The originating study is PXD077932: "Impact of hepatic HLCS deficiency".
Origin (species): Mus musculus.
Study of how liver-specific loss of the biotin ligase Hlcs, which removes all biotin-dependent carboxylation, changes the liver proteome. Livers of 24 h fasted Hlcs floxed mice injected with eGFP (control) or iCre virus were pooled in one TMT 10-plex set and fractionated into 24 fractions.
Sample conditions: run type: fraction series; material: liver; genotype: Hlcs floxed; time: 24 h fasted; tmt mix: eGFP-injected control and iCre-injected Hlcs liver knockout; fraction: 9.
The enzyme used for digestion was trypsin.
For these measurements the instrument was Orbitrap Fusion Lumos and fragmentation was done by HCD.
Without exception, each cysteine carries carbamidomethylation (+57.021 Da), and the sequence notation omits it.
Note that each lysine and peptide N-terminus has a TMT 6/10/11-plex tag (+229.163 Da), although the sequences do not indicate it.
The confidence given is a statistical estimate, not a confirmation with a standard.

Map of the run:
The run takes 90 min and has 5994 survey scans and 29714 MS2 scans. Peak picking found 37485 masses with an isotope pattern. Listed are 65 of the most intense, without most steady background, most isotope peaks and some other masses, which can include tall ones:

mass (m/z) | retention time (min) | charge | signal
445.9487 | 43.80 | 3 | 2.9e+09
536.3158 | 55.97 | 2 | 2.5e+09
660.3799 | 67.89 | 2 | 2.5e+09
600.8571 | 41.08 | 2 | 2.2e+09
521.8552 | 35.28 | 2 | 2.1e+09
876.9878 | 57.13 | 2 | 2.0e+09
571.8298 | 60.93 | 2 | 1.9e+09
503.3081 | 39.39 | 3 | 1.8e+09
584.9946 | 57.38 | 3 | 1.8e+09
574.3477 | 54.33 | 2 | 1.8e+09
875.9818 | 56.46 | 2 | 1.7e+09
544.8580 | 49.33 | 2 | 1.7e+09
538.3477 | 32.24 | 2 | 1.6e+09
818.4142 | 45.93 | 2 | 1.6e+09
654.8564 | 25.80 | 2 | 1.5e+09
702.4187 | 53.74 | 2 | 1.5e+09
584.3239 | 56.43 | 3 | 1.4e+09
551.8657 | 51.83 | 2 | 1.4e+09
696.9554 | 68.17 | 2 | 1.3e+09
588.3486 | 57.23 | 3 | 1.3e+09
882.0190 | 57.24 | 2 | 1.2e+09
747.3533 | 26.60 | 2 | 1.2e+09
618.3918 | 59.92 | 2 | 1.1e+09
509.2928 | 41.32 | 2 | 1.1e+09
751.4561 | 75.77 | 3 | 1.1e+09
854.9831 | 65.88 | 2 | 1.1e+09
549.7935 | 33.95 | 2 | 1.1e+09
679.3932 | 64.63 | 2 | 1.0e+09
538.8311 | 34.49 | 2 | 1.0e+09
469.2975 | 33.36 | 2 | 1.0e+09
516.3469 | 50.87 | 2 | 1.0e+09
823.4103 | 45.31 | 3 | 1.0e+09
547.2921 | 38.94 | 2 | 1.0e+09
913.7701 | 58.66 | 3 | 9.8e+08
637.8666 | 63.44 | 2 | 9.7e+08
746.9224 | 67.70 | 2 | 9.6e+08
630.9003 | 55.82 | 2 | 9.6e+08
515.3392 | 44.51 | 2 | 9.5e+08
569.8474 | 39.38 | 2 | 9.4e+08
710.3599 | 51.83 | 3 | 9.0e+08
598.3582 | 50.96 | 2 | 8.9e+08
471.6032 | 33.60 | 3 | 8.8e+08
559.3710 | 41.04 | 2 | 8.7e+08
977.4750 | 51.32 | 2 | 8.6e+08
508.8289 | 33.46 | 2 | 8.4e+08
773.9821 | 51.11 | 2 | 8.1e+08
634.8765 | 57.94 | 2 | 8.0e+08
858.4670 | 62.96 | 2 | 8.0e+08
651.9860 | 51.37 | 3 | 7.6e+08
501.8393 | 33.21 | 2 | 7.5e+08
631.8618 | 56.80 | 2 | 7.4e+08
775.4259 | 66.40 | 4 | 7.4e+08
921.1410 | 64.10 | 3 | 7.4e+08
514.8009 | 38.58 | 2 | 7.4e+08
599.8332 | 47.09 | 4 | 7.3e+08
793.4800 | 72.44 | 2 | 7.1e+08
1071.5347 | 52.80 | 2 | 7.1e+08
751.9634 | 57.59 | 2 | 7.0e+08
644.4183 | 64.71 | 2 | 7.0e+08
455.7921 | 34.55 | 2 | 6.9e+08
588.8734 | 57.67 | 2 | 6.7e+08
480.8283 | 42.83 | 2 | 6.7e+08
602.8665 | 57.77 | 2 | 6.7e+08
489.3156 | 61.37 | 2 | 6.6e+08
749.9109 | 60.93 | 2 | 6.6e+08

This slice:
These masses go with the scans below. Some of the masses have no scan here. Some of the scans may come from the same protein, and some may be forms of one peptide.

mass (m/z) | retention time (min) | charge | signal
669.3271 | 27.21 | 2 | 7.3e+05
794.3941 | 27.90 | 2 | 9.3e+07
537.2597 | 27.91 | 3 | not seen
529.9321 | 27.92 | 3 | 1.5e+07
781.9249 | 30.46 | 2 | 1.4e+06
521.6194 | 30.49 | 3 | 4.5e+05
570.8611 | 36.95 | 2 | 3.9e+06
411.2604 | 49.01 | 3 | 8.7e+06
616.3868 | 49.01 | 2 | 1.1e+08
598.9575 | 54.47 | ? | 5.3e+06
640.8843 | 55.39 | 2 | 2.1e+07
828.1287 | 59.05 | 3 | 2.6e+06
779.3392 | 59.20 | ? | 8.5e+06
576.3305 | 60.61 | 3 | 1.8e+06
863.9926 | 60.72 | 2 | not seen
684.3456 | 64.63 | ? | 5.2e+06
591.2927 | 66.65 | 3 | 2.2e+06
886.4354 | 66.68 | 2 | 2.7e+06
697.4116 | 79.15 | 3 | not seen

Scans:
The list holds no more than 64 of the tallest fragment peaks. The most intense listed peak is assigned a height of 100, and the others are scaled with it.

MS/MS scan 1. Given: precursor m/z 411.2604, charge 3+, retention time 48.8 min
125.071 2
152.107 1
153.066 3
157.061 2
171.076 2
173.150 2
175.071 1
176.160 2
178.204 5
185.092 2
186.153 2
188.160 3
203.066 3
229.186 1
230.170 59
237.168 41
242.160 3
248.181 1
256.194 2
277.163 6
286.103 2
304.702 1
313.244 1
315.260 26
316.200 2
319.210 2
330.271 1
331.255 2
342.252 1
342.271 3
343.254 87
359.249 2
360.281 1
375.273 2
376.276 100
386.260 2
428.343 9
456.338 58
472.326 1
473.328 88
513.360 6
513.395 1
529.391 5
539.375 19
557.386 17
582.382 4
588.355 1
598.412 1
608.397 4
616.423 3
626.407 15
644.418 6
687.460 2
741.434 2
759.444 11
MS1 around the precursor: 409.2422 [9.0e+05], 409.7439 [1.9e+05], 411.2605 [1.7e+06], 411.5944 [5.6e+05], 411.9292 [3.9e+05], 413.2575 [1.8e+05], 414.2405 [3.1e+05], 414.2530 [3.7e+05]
Peak identities:
y1 376.276
y2 473.328
y2++ 237.168
y3 588.355
b1 343.254
b2 456.338
b3 557.386
b4 644.418
b5 759.444
y1-NH3 359.249
b3-H2O 539.375
b4-H2O 626.407
b5-H2O 741.434
a1 315.260
a2 428.343
a3 529.391
a4 616.423
int. SD-CO 175.071
int. SD 203.066
intact tag 230.170
Putative IDs:
  LLTSDPK, very high, 99%
Source protein: Succinate--CoA ligase [GDP-forming] subunit beta, mitochondrial (Suclg2, Q9Z2I8)

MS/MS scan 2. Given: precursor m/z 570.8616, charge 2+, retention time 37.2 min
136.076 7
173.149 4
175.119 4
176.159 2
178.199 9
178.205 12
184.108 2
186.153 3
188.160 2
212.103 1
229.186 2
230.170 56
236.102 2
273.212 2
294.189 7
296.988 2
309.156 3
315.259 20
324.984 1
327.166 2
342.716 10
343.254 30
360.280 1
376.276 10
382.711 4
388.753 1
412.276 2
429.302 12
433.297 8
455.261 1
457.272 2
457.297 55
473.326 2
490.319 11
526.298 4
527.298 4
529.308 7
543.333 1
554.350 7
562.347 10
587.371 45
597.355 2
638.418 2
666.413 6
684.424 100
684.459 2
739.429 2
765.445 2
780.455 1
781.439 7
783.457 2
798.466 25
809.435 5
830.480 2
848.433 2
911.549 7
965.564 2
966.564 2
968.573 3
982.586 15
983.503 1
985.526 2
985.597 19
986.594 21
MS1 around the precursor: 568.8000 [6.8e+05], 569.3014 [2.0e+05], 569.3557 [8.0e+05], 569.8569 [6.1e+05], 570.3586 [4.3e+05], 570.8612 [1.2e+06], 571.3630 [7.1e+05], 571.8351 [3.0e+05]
Peak identities:
y1 376.276
y2 433.297
y3 490.319
y4 587.371
y4++ 294.189
y5 684.424
y5++ 342.716
y6 798.466
b1 343.254
b2 457.297
b3 554.350
b6 765.445
y6-NH3 781.439
a1 315.259
a2 429.302
precursor-NH3++ 562.347
int. NP-CO 184.108
int. NP 212.103
int. NPP 309.156
intact tag 230.170
Putative IDs:
  LNPPGGK, very high, 99%
Source protein: Jupiter microtubule associated homolog 2 (Jpt2, Q6PGH2)

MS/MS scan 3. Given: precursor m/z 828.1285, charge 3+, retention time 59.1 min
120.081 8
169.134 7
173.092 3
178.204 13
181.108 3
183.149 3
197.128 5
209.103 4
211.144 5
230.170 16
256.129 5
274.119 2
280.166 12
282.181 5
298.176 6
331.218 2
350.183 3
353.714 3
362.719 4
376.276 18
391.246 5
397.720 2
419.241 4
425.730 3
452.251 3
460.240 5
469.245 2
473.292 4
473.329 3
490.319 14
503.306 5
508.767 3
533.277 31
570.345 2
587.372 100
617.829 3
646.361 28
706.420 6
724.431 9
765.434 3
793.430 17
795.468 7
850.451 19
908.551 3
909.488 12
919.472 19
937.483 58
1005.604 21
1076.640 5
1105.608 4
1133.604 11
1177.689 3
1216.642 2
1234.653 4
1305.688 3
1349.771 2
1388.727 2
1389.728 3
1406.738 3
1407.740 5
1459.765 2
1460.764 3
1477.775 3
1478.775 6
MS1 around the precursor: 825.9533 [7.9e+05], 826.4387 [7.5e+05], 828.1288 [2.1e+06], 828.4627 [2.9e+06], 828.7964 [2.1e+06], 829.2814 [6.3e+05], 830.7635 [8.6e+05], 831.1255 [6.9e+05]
Peak identities:
y1 376.276
y2 490.319
y3 587.372
y4 724.431
y4++ 362.719
y5 795.468
y6 908.551
y7 1005.604
y7++ 503.306
y8 1076.640
y9 1177.689
y11 1349.771
b1 331.218
b3 533.277
b4 646.361
b5 793.430
b6 850.451
b7 937.483
b9 1133.604
b10 1234.653
b11 1305.688
b12 1406.738
b13 1477.775
y2-NH3 473.292
y3-NH3 570.345
y4-H2O 706.420
b7-H2O 919.472
b10-H2O 1216.642
b12-H2O 1388.727
b13-H2O 1459.765
a5 765.434
a7 909.488
a9 1105.608
int. PV-CO 169.134
int. TA 173.092
int. AH-CO 181.108
int. PL-CO 183.149
int. PV 197.128
int. AH 209.103
int. PL 211.144
int. PVT-H2O 280.166
int. APL 282.181
int. PVT 298.176
int. PLAH 419.241
F immonium 120.081
intact tag 230.170
b12-H2O 13C 1389.728
b12 13C 1407.740
b13-H2O 13C 1460.764
Putative IDs:
  TSDIFGSPVTATAPLAHPNK, very high, 99%
Source protein: Jupiter microtubule associated homolog 2 (Jpt2, Q6PGH2)

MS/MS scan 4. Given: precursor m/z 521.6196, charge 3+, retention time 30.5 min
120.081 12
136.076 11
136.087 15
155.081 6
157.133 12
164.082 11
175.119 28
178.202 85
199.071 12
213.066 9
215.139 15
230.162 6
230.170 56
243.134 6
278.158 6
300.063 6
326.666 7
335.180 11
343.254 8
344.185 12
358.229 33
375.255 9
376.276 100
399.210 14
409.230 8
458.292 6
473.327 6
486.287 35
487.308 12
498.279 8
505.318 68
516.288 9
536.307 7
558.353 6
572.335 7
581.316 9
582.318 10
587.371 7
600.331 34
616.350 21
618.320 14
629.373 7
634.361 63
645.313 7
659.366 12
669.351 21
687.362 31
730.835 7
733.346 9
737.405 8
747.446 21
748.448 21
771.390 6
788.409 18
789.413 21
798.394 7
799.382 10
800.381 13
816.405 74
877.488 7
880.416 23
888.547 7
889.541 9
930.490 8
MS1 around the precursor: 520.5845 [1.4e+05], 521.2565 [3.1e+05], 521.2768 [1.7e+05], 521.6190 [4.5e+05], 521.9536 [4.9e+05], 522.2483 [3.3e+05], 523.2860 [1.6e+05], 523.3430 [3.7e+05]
Peak identities:
y1 376.276
y2 505.318
y3 634.361
y4 747.446
b1 358.229
b2 486.287
b3 600.331
b4 687.362
b5 816.405
y2-H2O 487.308
y3-H2O 616.350
b3-H2O 582.318
b4-H2O 669.351
b5-H2O 798.394
b5-NH3 799.382
a2 458.292
a3 572.335
a4 659.366
a5 788.409
int. EL-CO 215.139
int. EL 243.134
intact tag 230.170
Putative IDs:
  QQNSELEEK, very high, 99%
Source protein: Golgin subfamily A member 2 (Golga2, Q921M4)

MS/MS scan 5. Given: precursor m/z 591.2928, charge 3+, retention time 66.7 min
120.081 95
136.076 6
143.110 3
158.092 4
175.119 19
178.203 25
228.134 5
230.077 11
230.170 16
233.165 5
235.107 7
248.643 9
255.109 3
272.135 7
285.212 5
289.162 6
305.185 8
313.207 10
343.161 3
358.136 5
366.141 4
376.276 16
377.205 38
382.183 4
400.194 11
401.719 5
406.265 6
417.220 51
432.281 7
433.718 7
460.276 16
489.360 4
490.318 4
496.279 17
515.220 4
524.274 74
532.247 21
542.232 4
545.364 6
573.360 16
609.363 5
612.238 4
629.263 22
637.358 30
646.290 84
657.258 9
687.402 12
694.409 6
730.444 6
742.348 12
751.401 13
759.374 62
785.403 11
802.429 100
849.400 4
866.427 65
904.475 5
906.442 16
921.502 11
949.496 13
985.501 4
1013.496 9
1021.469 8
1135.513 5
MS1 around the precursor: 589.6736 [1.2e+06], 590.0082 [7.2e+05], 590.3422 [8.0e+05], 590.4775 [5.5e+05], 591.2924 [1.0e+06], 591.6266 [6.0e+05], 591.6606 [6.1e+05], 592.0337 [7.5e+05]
Peak identities:
y1 175.119
y2 289.162
y3 417.220
y4 532.247
y5 646.290
y6 759.374
y7 906.442
y8 1021.469
y9 1135.513
b1 377.205
b2 524.274
b3 637.358
b4 751.401
b5 866.427
b6 1013.496
y1-NH3 158.092
y2-NH3 272.135
y3-NH3 400.194
y4-NH3 515.220
y5-NH3 629.263
y6-NH3 742.348
b2-CH4SO 460.276
b3-CH4SO 573.360
b4-CH4SO 687.402
b5-CH4SO 802.429
b5-NH3 849.400
b6-CH4SO 949.496
a2 496.279
a3 609.363
a6 985.501
int. LN 228.134
int. ND 230.077
int. LND 343.161
int. NDQ 358.136
F immonium 120.081
intact tag 230.170
Putative IDs:
  M[Oxidation]FLNDFLNDQNR, very high, 99%
Source protein: Hydroxymethylglutaryl-CoA synthase, cytoplasmic (Hmgcs1, Q8JZK9)

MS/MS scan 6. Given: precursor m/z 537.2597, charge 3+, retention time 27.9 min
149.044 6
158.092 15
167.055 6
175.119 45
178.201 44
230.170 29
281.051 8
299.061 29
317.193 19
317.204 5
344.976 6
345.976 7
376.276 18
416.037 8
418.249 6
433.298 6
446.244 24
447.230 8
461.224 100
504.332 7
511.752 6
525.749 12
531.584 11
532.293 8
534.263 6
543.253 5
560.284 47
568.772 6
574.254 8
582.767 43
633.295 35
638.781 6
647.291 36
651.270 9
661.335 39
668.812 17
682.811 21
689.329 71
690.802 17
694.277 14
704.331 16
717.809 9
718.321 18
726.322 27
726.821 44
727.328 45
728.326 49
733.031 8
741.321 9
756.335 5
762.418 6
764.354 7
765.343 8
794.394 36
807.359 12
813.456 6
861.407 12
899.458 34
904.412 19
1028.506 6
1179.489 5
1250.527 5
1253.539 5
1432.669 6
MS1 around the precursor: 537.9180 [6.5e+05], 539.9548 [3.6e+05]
Peak identities:
y1 175.119
y3 317.193
y8++ 461.224
y9++ 525.749
y10++ 582.767
y11++ 647.291
b1 317.204
b2 446.244
b3 560.284
b4 689.329
b6 899.458
y1-NH3 158.092
y6-NH3 694.277
y7-NH3 807.359
y8-NH3 904.412
y10-NH3++ 574.254
y11-NH3++ 638.781
b3-NH3 543.253
a2 418.249
a3 532.293
a4 661.335
precursor-NH3+++ 531.584
intact tag 230.170
Putative IDs:
  SENEPIENEAAR + a sodium ion in place of a proton (+21.982 Da) (site open), high, 90%
Source protein: Succinate--CoA ligase [GDP-forming] subunit beta, mitochondrial (Suclg2, Q9Z2I8)

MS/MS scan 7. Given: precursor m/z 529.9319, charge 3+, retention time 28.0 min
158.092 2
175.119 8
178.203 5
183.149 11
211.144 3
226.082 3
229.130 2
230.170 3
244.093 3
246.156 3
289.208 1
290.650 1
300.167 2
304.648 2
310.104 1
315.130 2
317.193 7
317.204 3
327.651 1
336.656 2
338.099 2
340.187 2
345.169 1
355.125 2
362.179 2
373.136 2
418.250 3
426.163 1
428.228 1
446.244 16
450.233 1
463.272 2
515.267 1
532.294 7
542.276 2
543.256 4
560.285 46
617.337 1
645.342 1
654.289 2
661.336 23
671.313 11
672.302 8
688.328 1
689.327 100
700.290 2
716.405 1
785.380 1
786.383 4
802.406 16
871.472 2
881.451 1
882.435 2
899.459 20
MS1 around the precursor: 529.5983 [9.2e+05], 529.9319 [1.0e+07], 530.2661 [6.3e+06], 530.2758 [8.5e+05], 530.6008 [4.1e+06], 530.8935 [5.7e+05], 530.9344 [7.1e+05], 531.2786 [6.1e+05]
Compared with scan 6, the neutral mass is about 21.98 Da lighter. The peaks in common include scan 6's b1, b2, b3, b4, b6, y1 and y3. Moved by the same mass, divided by the ion's charge: that scan's y8++ to 450.233.
Peak identities:
y1 175.119
y2 246.156
y3 317.193
y7 802.406
y8++ 450.233
b1 317.204
b2 446.244
b3 560.285
b4 689.327
b5 786.383
b6 899.459
y1-NH3 158.092
y2-NH3 229.130
y3-NH3 300.167
y4-H2O 428.228
y7-NH3 785.380
b3-H2O 542.276
b3-NH3 543.256
b4-H2O 671.313
b4-NH3 672.302
b6-H2O 881.451
b6-NH3 882.435
a1 289.208
a2 418.250
a3 532.294
a4 661.336
a6 871.472
int. PI-CO 183.149
int. PI 211.144
int. EN-H2O 226.082
int. EN 244.093
int. NEA 315.130
int. EPI 340.187
int. ENE-H2O 355.125
int. ENE 373.136
intact tag 230.170
Putative IDs:
  SENEPIENEAAR, very high, 99%
Source protein: Succinate--CoA ligase [GDP-forming] subunit beta, mitochondrial (Suclg2, Q9Z2I8)

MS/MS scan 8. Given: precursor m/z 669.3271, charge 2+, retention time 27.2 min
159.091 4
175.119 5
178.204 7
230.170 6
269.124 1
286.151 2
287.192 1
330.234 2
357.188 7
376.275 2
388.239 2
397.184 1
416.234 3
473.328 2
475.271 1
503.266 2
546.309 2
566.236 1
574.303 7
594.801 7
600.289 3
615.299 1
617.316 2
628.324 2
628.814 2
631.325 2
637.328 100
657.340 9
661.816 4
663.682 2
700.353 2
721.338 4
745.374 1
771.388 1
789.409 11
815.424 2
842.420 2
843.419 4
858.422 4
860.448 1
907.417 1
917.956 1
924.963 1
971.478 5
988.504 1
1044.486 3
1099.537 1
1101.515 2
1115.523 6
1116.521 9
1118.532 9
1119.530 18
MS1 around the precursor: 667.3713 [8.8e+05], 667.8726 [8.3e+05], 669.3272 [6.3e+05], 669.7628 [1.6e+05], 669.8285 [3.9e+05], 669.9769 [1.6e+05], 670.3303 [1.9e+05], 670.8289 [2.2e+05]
Peak identities:
y1 175.119
y4 617.316
b1 287.192
b2 416.234
b3 503.266
b4 574.303
b5 721.338
b6 907.417
y2-NH3 286.151
y4-NH3 600.289
y5-CH4SO 700.353
y6-CH4SO 771.388
y7-CH4SO 858.422
b5-CH4SO 657.340
b6-CH4SO 843.419
b7-CH4SO 971.478
b8-CH4SO 1099.537
a2 388.239
a3 475.271
a4 546.309
precursor-CH4SO++ 637.328
W immonium 159.091
intact tag 230.170
Putative IDs:
  GESAM[Oxidation]WQQR, high, 90%
Source protein: Golgin subfamily A member 2 (Golga2, Q921M4)

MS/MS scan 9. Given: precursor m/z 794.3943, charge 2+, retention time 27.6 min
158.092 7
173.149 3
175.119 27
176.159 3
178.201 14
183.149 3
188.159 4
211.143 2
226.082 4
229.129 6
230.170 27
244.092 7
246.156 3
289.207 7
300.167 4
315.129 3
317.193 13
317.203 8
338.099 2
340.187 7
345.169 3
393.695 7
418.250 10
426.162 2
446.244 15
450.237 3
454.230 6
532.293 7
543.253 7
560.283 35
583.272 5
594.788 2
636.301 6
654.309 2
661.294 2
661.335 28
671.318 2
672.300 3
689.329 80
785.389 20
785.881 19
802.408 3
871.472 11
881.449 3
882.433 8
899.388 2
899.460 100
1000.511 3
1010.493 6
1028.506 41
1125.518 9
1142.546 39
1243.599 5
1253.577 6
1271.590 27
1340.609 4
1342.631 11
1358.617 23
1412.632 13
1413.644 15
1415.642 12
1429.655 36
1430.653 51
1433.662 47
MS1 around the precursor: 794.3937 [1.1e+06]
Same neutral mass as scan 7, in a different charge state and at about the same time. The peaks in common include that scan's b3, b4, b6, y1, y2, y3, y7 and y8++.
Peak identities:
y1 175.119
y2 246.156
y3 317.193
y6++ 345.169
y7 802.408
y8++ 450.237
y11++ 636.301
b1 317.203
b2 446.244
b3 560.283
b4 689.329
b6 899.460
b7 1028.506
b8 1142.546
b9 1271.590
b10 1342.631
b11 1413.644
y1-NH3 158.092
y2-NH3 229.129
y3-NH3 300.167
b3-NH3 543.253
b4-H2O 671.318
b4-NH3 672.300
b6-H2O 881.449
b6-NH3 882.433
b7-H2O 1010.493
b8-NH3 1125.518
b9-H2O 1253.577
a1 289.207
a2 418.250
a3 532.293
a4 661.335
a6 871.472
a7 1000.511
a9 1243.599
precursor-H2O++ 785.389
precursor-NH3++ 785.881
int. PI-CO 183.149
int. PI 211.143
int. EN-H2O 226.082
int. EN 244.092
int. NEA 315.129
int. EPI 340.187
int. NEPI 454.230
int. PIENE 583.272
int. PIENEA 654.309
intact tag 230.170
Putative IDs:
  SENEPIENEAAR, very high, 99%
Source protein: Succinate--CoA ligase [GDP-forming] subunit beta, mitochondrial (Suclg2, Q9Z2I8)

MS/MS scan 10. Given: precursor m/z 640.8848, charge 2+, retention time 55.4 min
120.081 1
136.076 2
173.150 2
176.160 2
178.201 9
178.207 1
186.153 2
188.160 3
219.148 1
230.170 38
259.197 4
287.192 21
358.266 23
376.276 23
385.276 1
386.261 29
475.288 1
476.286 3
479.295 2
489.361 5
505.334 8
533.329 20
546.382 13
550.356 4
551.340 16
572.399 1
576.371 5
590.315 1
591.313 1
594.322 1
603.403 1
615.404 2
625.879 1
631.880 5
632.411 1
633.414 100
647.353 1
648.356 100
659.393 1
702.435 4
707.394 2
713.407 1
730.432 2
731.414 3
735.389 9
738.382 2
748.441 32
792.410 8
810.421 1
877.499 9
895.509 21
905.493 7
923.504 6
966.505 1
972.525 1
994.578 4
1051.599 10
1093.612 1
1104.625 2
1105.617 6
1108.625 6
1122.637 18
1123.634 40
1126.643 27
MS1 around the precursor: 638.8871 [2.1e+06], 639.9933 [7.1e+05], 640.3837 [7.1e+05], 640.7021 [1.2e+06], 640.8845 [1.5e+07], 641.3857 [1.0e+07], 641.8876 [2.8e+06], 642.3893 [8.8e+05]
Peak identities:
y1 376.276
y2 489.361
y3 546.382
y4 633.414
y5 748.441
y6 895.509
y7 994.578
b1 287.192
b2 386.261
b3 533.329
b4 648.356
b5 735.389
b6 792.410
b7 905.493
y4-H2O 615.404
y5-H2O 730.432
y5-NH3 731.414
y6-H2O 877.499
a1 259.197
a2 358.266
a3 505.334
a5 707.394
precursor-H2O++ 631.880
F immonium 120.081
intact tag 230.170
Putative IDs:
  GVFN[Deamidated]SGLK, very high, 99%
Source protein: Succinate--CoA ligase [GDP-forming] subunit beta, mitochondrial (Suclg2, Q9Z2I8)

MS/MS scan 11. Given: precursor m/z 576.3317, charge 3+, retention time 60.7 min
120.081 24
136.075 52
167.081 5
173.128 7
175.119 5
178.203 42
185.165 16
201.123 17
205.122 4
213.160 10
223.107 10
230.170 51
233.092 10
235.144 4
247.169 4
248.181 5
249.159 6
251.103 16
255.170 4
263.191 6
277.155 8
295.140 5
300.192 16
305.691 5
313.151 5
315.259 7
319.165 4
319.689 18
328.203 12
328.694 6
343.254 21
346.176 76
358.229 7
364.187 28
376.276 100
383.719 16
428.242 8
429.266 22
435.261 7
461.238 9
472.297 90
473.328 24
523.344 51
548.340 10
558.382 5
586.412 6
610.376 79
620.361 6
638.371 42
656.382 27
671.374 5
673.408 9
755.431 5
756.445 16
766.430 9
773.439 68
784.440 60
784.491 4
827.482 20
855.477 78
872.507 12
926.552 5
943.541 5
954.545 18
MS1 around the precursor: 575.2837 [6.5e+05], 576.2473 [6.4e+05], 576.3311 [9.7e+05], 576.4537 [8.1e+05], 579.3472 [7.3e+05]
Peak identities:
y1 376.276
y2 523.344
y3 610.376
y3++ 305.691
y4 773.439
y5 872.507
y6 943.541
b1 343.254
b2 472.297
b4 656.382
b5 784.440
b6 855.477
b7 954.545
y4-H2O 755.431
y5-NH3++ 428.242
b4-H2O 638.371
b5-H2O 766.430
a1 315.259
a5 756.445
a6 827.482
a7 926.552
int. YS-CO 223.107
int. YS-H2O 233.092
int. YS 251.103
int. PSQ-H2O 295.140
int. PSQ 313.151
F immonium 120.081
Y immonium 136.075
intact tag 230.170
Putative IDs:
  IEPSQAVYSFK, very high, 99%
Source protein: Mannan-binding lectin serine protease 1 (Masp1, P98064)

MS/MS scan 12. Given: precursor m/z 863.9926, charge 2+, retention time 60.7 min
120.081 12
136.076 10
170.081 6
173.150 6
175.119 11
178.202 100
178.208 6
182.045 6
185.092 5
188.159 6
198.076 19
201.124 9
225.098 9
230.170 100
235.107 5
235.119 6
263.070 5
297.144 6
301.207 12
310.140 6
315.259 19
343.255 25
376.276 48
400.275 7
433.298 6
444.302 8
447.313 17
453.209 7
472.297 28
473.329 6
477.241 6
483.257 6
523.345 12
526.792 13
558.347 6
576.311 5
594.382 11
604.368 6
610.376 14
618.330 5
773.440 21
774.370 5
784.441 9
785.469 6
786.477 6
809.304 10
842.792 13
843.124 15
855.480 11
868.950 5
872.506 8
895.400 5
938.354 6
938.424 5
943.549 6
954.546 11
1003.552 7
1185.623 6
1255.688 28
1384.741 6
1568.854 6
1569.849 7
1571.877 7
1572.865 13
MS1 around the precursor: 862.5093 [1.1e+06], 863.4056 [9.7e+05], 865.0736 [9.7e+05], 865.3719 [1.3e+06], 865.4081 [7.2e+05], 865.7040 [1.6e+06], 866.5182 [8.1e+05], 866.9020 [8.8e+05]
The same neutral mass as scan 11, in a different charge state and at about the same time. The peaks in common include scan 11's b6, b7, y1, y2, y3, y4, y5 and y6.
Peak identities:
y1 376.276
y2 523.345
y3 610.376
y4 773.440
y5 872.506
y6 943.549
y9 1255.688
y10 1384.741
b1 343.255
b2 472.297
b5 784.441
b6 855.480
b7 954.546
a1 315.259
a2 444.302
int. PSQAV 483.257
F immonium 120.081
Y immonium 136.076
intact tag 230.170
Putative IDs:
  IEPSQAVYSFK, very high, 99%
Source protein: Mannan-binding lectin serine protease 1 (Masp1, P98064)

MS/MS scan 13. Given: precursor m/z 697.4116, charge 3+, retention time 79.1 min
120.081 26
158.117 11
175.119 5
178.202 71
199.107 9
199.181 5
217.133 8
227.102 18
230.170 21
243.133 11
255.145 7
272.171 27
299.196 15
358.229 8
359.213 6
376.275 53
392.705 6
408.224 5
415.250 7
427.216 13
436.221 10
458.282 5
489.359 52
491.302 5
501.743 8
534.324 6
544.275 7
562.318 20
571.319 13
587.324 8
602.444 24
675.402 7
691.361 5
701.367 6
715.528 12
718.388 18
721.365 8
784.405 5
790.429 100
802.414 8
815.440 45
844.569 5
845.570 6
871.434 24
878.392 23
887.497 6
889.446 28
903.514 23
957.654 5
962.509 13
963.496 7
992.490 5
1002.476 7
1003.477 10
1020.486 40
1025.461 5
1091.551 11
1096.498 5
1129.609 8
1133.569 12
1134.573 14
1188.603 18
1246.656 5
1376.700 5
Peak identities:
y1 376.275
y2 489.359
y3 602.444
y4 715.528
y5 844.569
y6 957.654
b1 359.213
b2 458.282
b3 587.324
b4 701.367
b5 802.414
b6 889.446
b7 1020.486
b8 1133.569
b9 1246.656
b5-H2O 784.405
b6-H2O 871.434
b7-H2O 1002.476
a7 992.490
intact tag 230.170
b8 13C 1134.573
Putative IDs:
  EVENTSMILELIIK, very high, 99%
Source protein: GTPase IMAP family member 4 (Gimap4, Q99JY3)
Likely co-fragmented peptide: QGFIDLPEFPFGLEPR/3 at m/z 697.71, with y1 175.119, y2 272.171, b2 415.250, b3 562.318, y5 571.319, b4 675.402, y6 718.388, b5 790.429, y7 815.440, b6 903.514, y8 962.509, y9 1091.551, b8 1129.609, y10 1188.603

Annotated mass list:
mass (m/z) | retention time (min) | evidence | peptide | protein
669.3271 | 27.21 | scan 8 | GESAM[Oxidation]WQQR | Golga2
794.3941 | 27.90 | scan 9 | SENEPIENEAAR | Suclg2
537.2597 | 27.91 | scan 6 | SENEPIENEAAR plus a sodium ion in place of a proton (+21.982 Da), site not determined | Suclg2
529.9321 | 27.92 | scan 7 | SENEPIENEAAR | Suclg2
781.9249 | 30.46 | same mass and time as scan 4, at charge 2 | QQNSELEEK | Golga2
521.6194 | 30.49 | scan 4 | QQNSELEEK | Golga2
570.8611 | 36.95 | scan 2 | LNPPGGK | Jpt2
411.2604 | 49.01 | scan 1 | LLTSDPK | Suclg2
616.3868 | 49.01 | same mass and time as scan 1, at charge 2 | LLTSDPK | Suclg2
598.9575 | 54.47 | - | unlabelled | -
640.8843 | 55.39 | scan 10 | GVFN[Deamidated]SGLK | Suclg2
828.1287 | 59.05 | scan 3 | TSDIFGSPVTATAPLAHPNK | Jpt2
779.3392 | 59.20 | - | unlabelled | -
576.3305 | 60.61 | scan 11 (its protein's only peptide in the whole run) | IEPSQAVYSFK | Masp1 (rests on one peptide)
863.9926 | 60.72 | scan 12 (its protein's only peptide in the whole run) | IEPSQAVYSFK | Masp1 (rests on one peptide)
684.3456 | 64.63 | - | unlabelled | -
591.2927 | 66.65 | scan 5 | M[Oxidation]FLNDFLNDQNR | Hmgcs1
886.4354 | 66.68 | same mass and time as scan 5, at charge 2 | M[Oxidation]FLNDFLNDQNR | Hmgcs1
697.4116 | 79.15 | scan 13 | EVENTSMILELIIK | Gimap4

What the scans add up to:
- Scans 1, 6, 7, 9 and 10: 3 peptides of Succinate--CoA ligase [GDP-forming] subunit beta, mitochondrial (Suclg2, Q9Z2I8). These scans cover residues 95-102, 281-292 and 349-355 of its 433 residues.
- Scans 2 and 3: 2 peptides of Jupiter microtubule associated homolog 2 (Jpt2, Q6PGH2). These scans cover residues 84-110 of its 190 residues.
- Scans 4 and 8: 2 peptides of Golgin subfamily A member 2 (Golga2, Q921M4). These scans cover residues 312-320 and 402-410 of its 999 residues.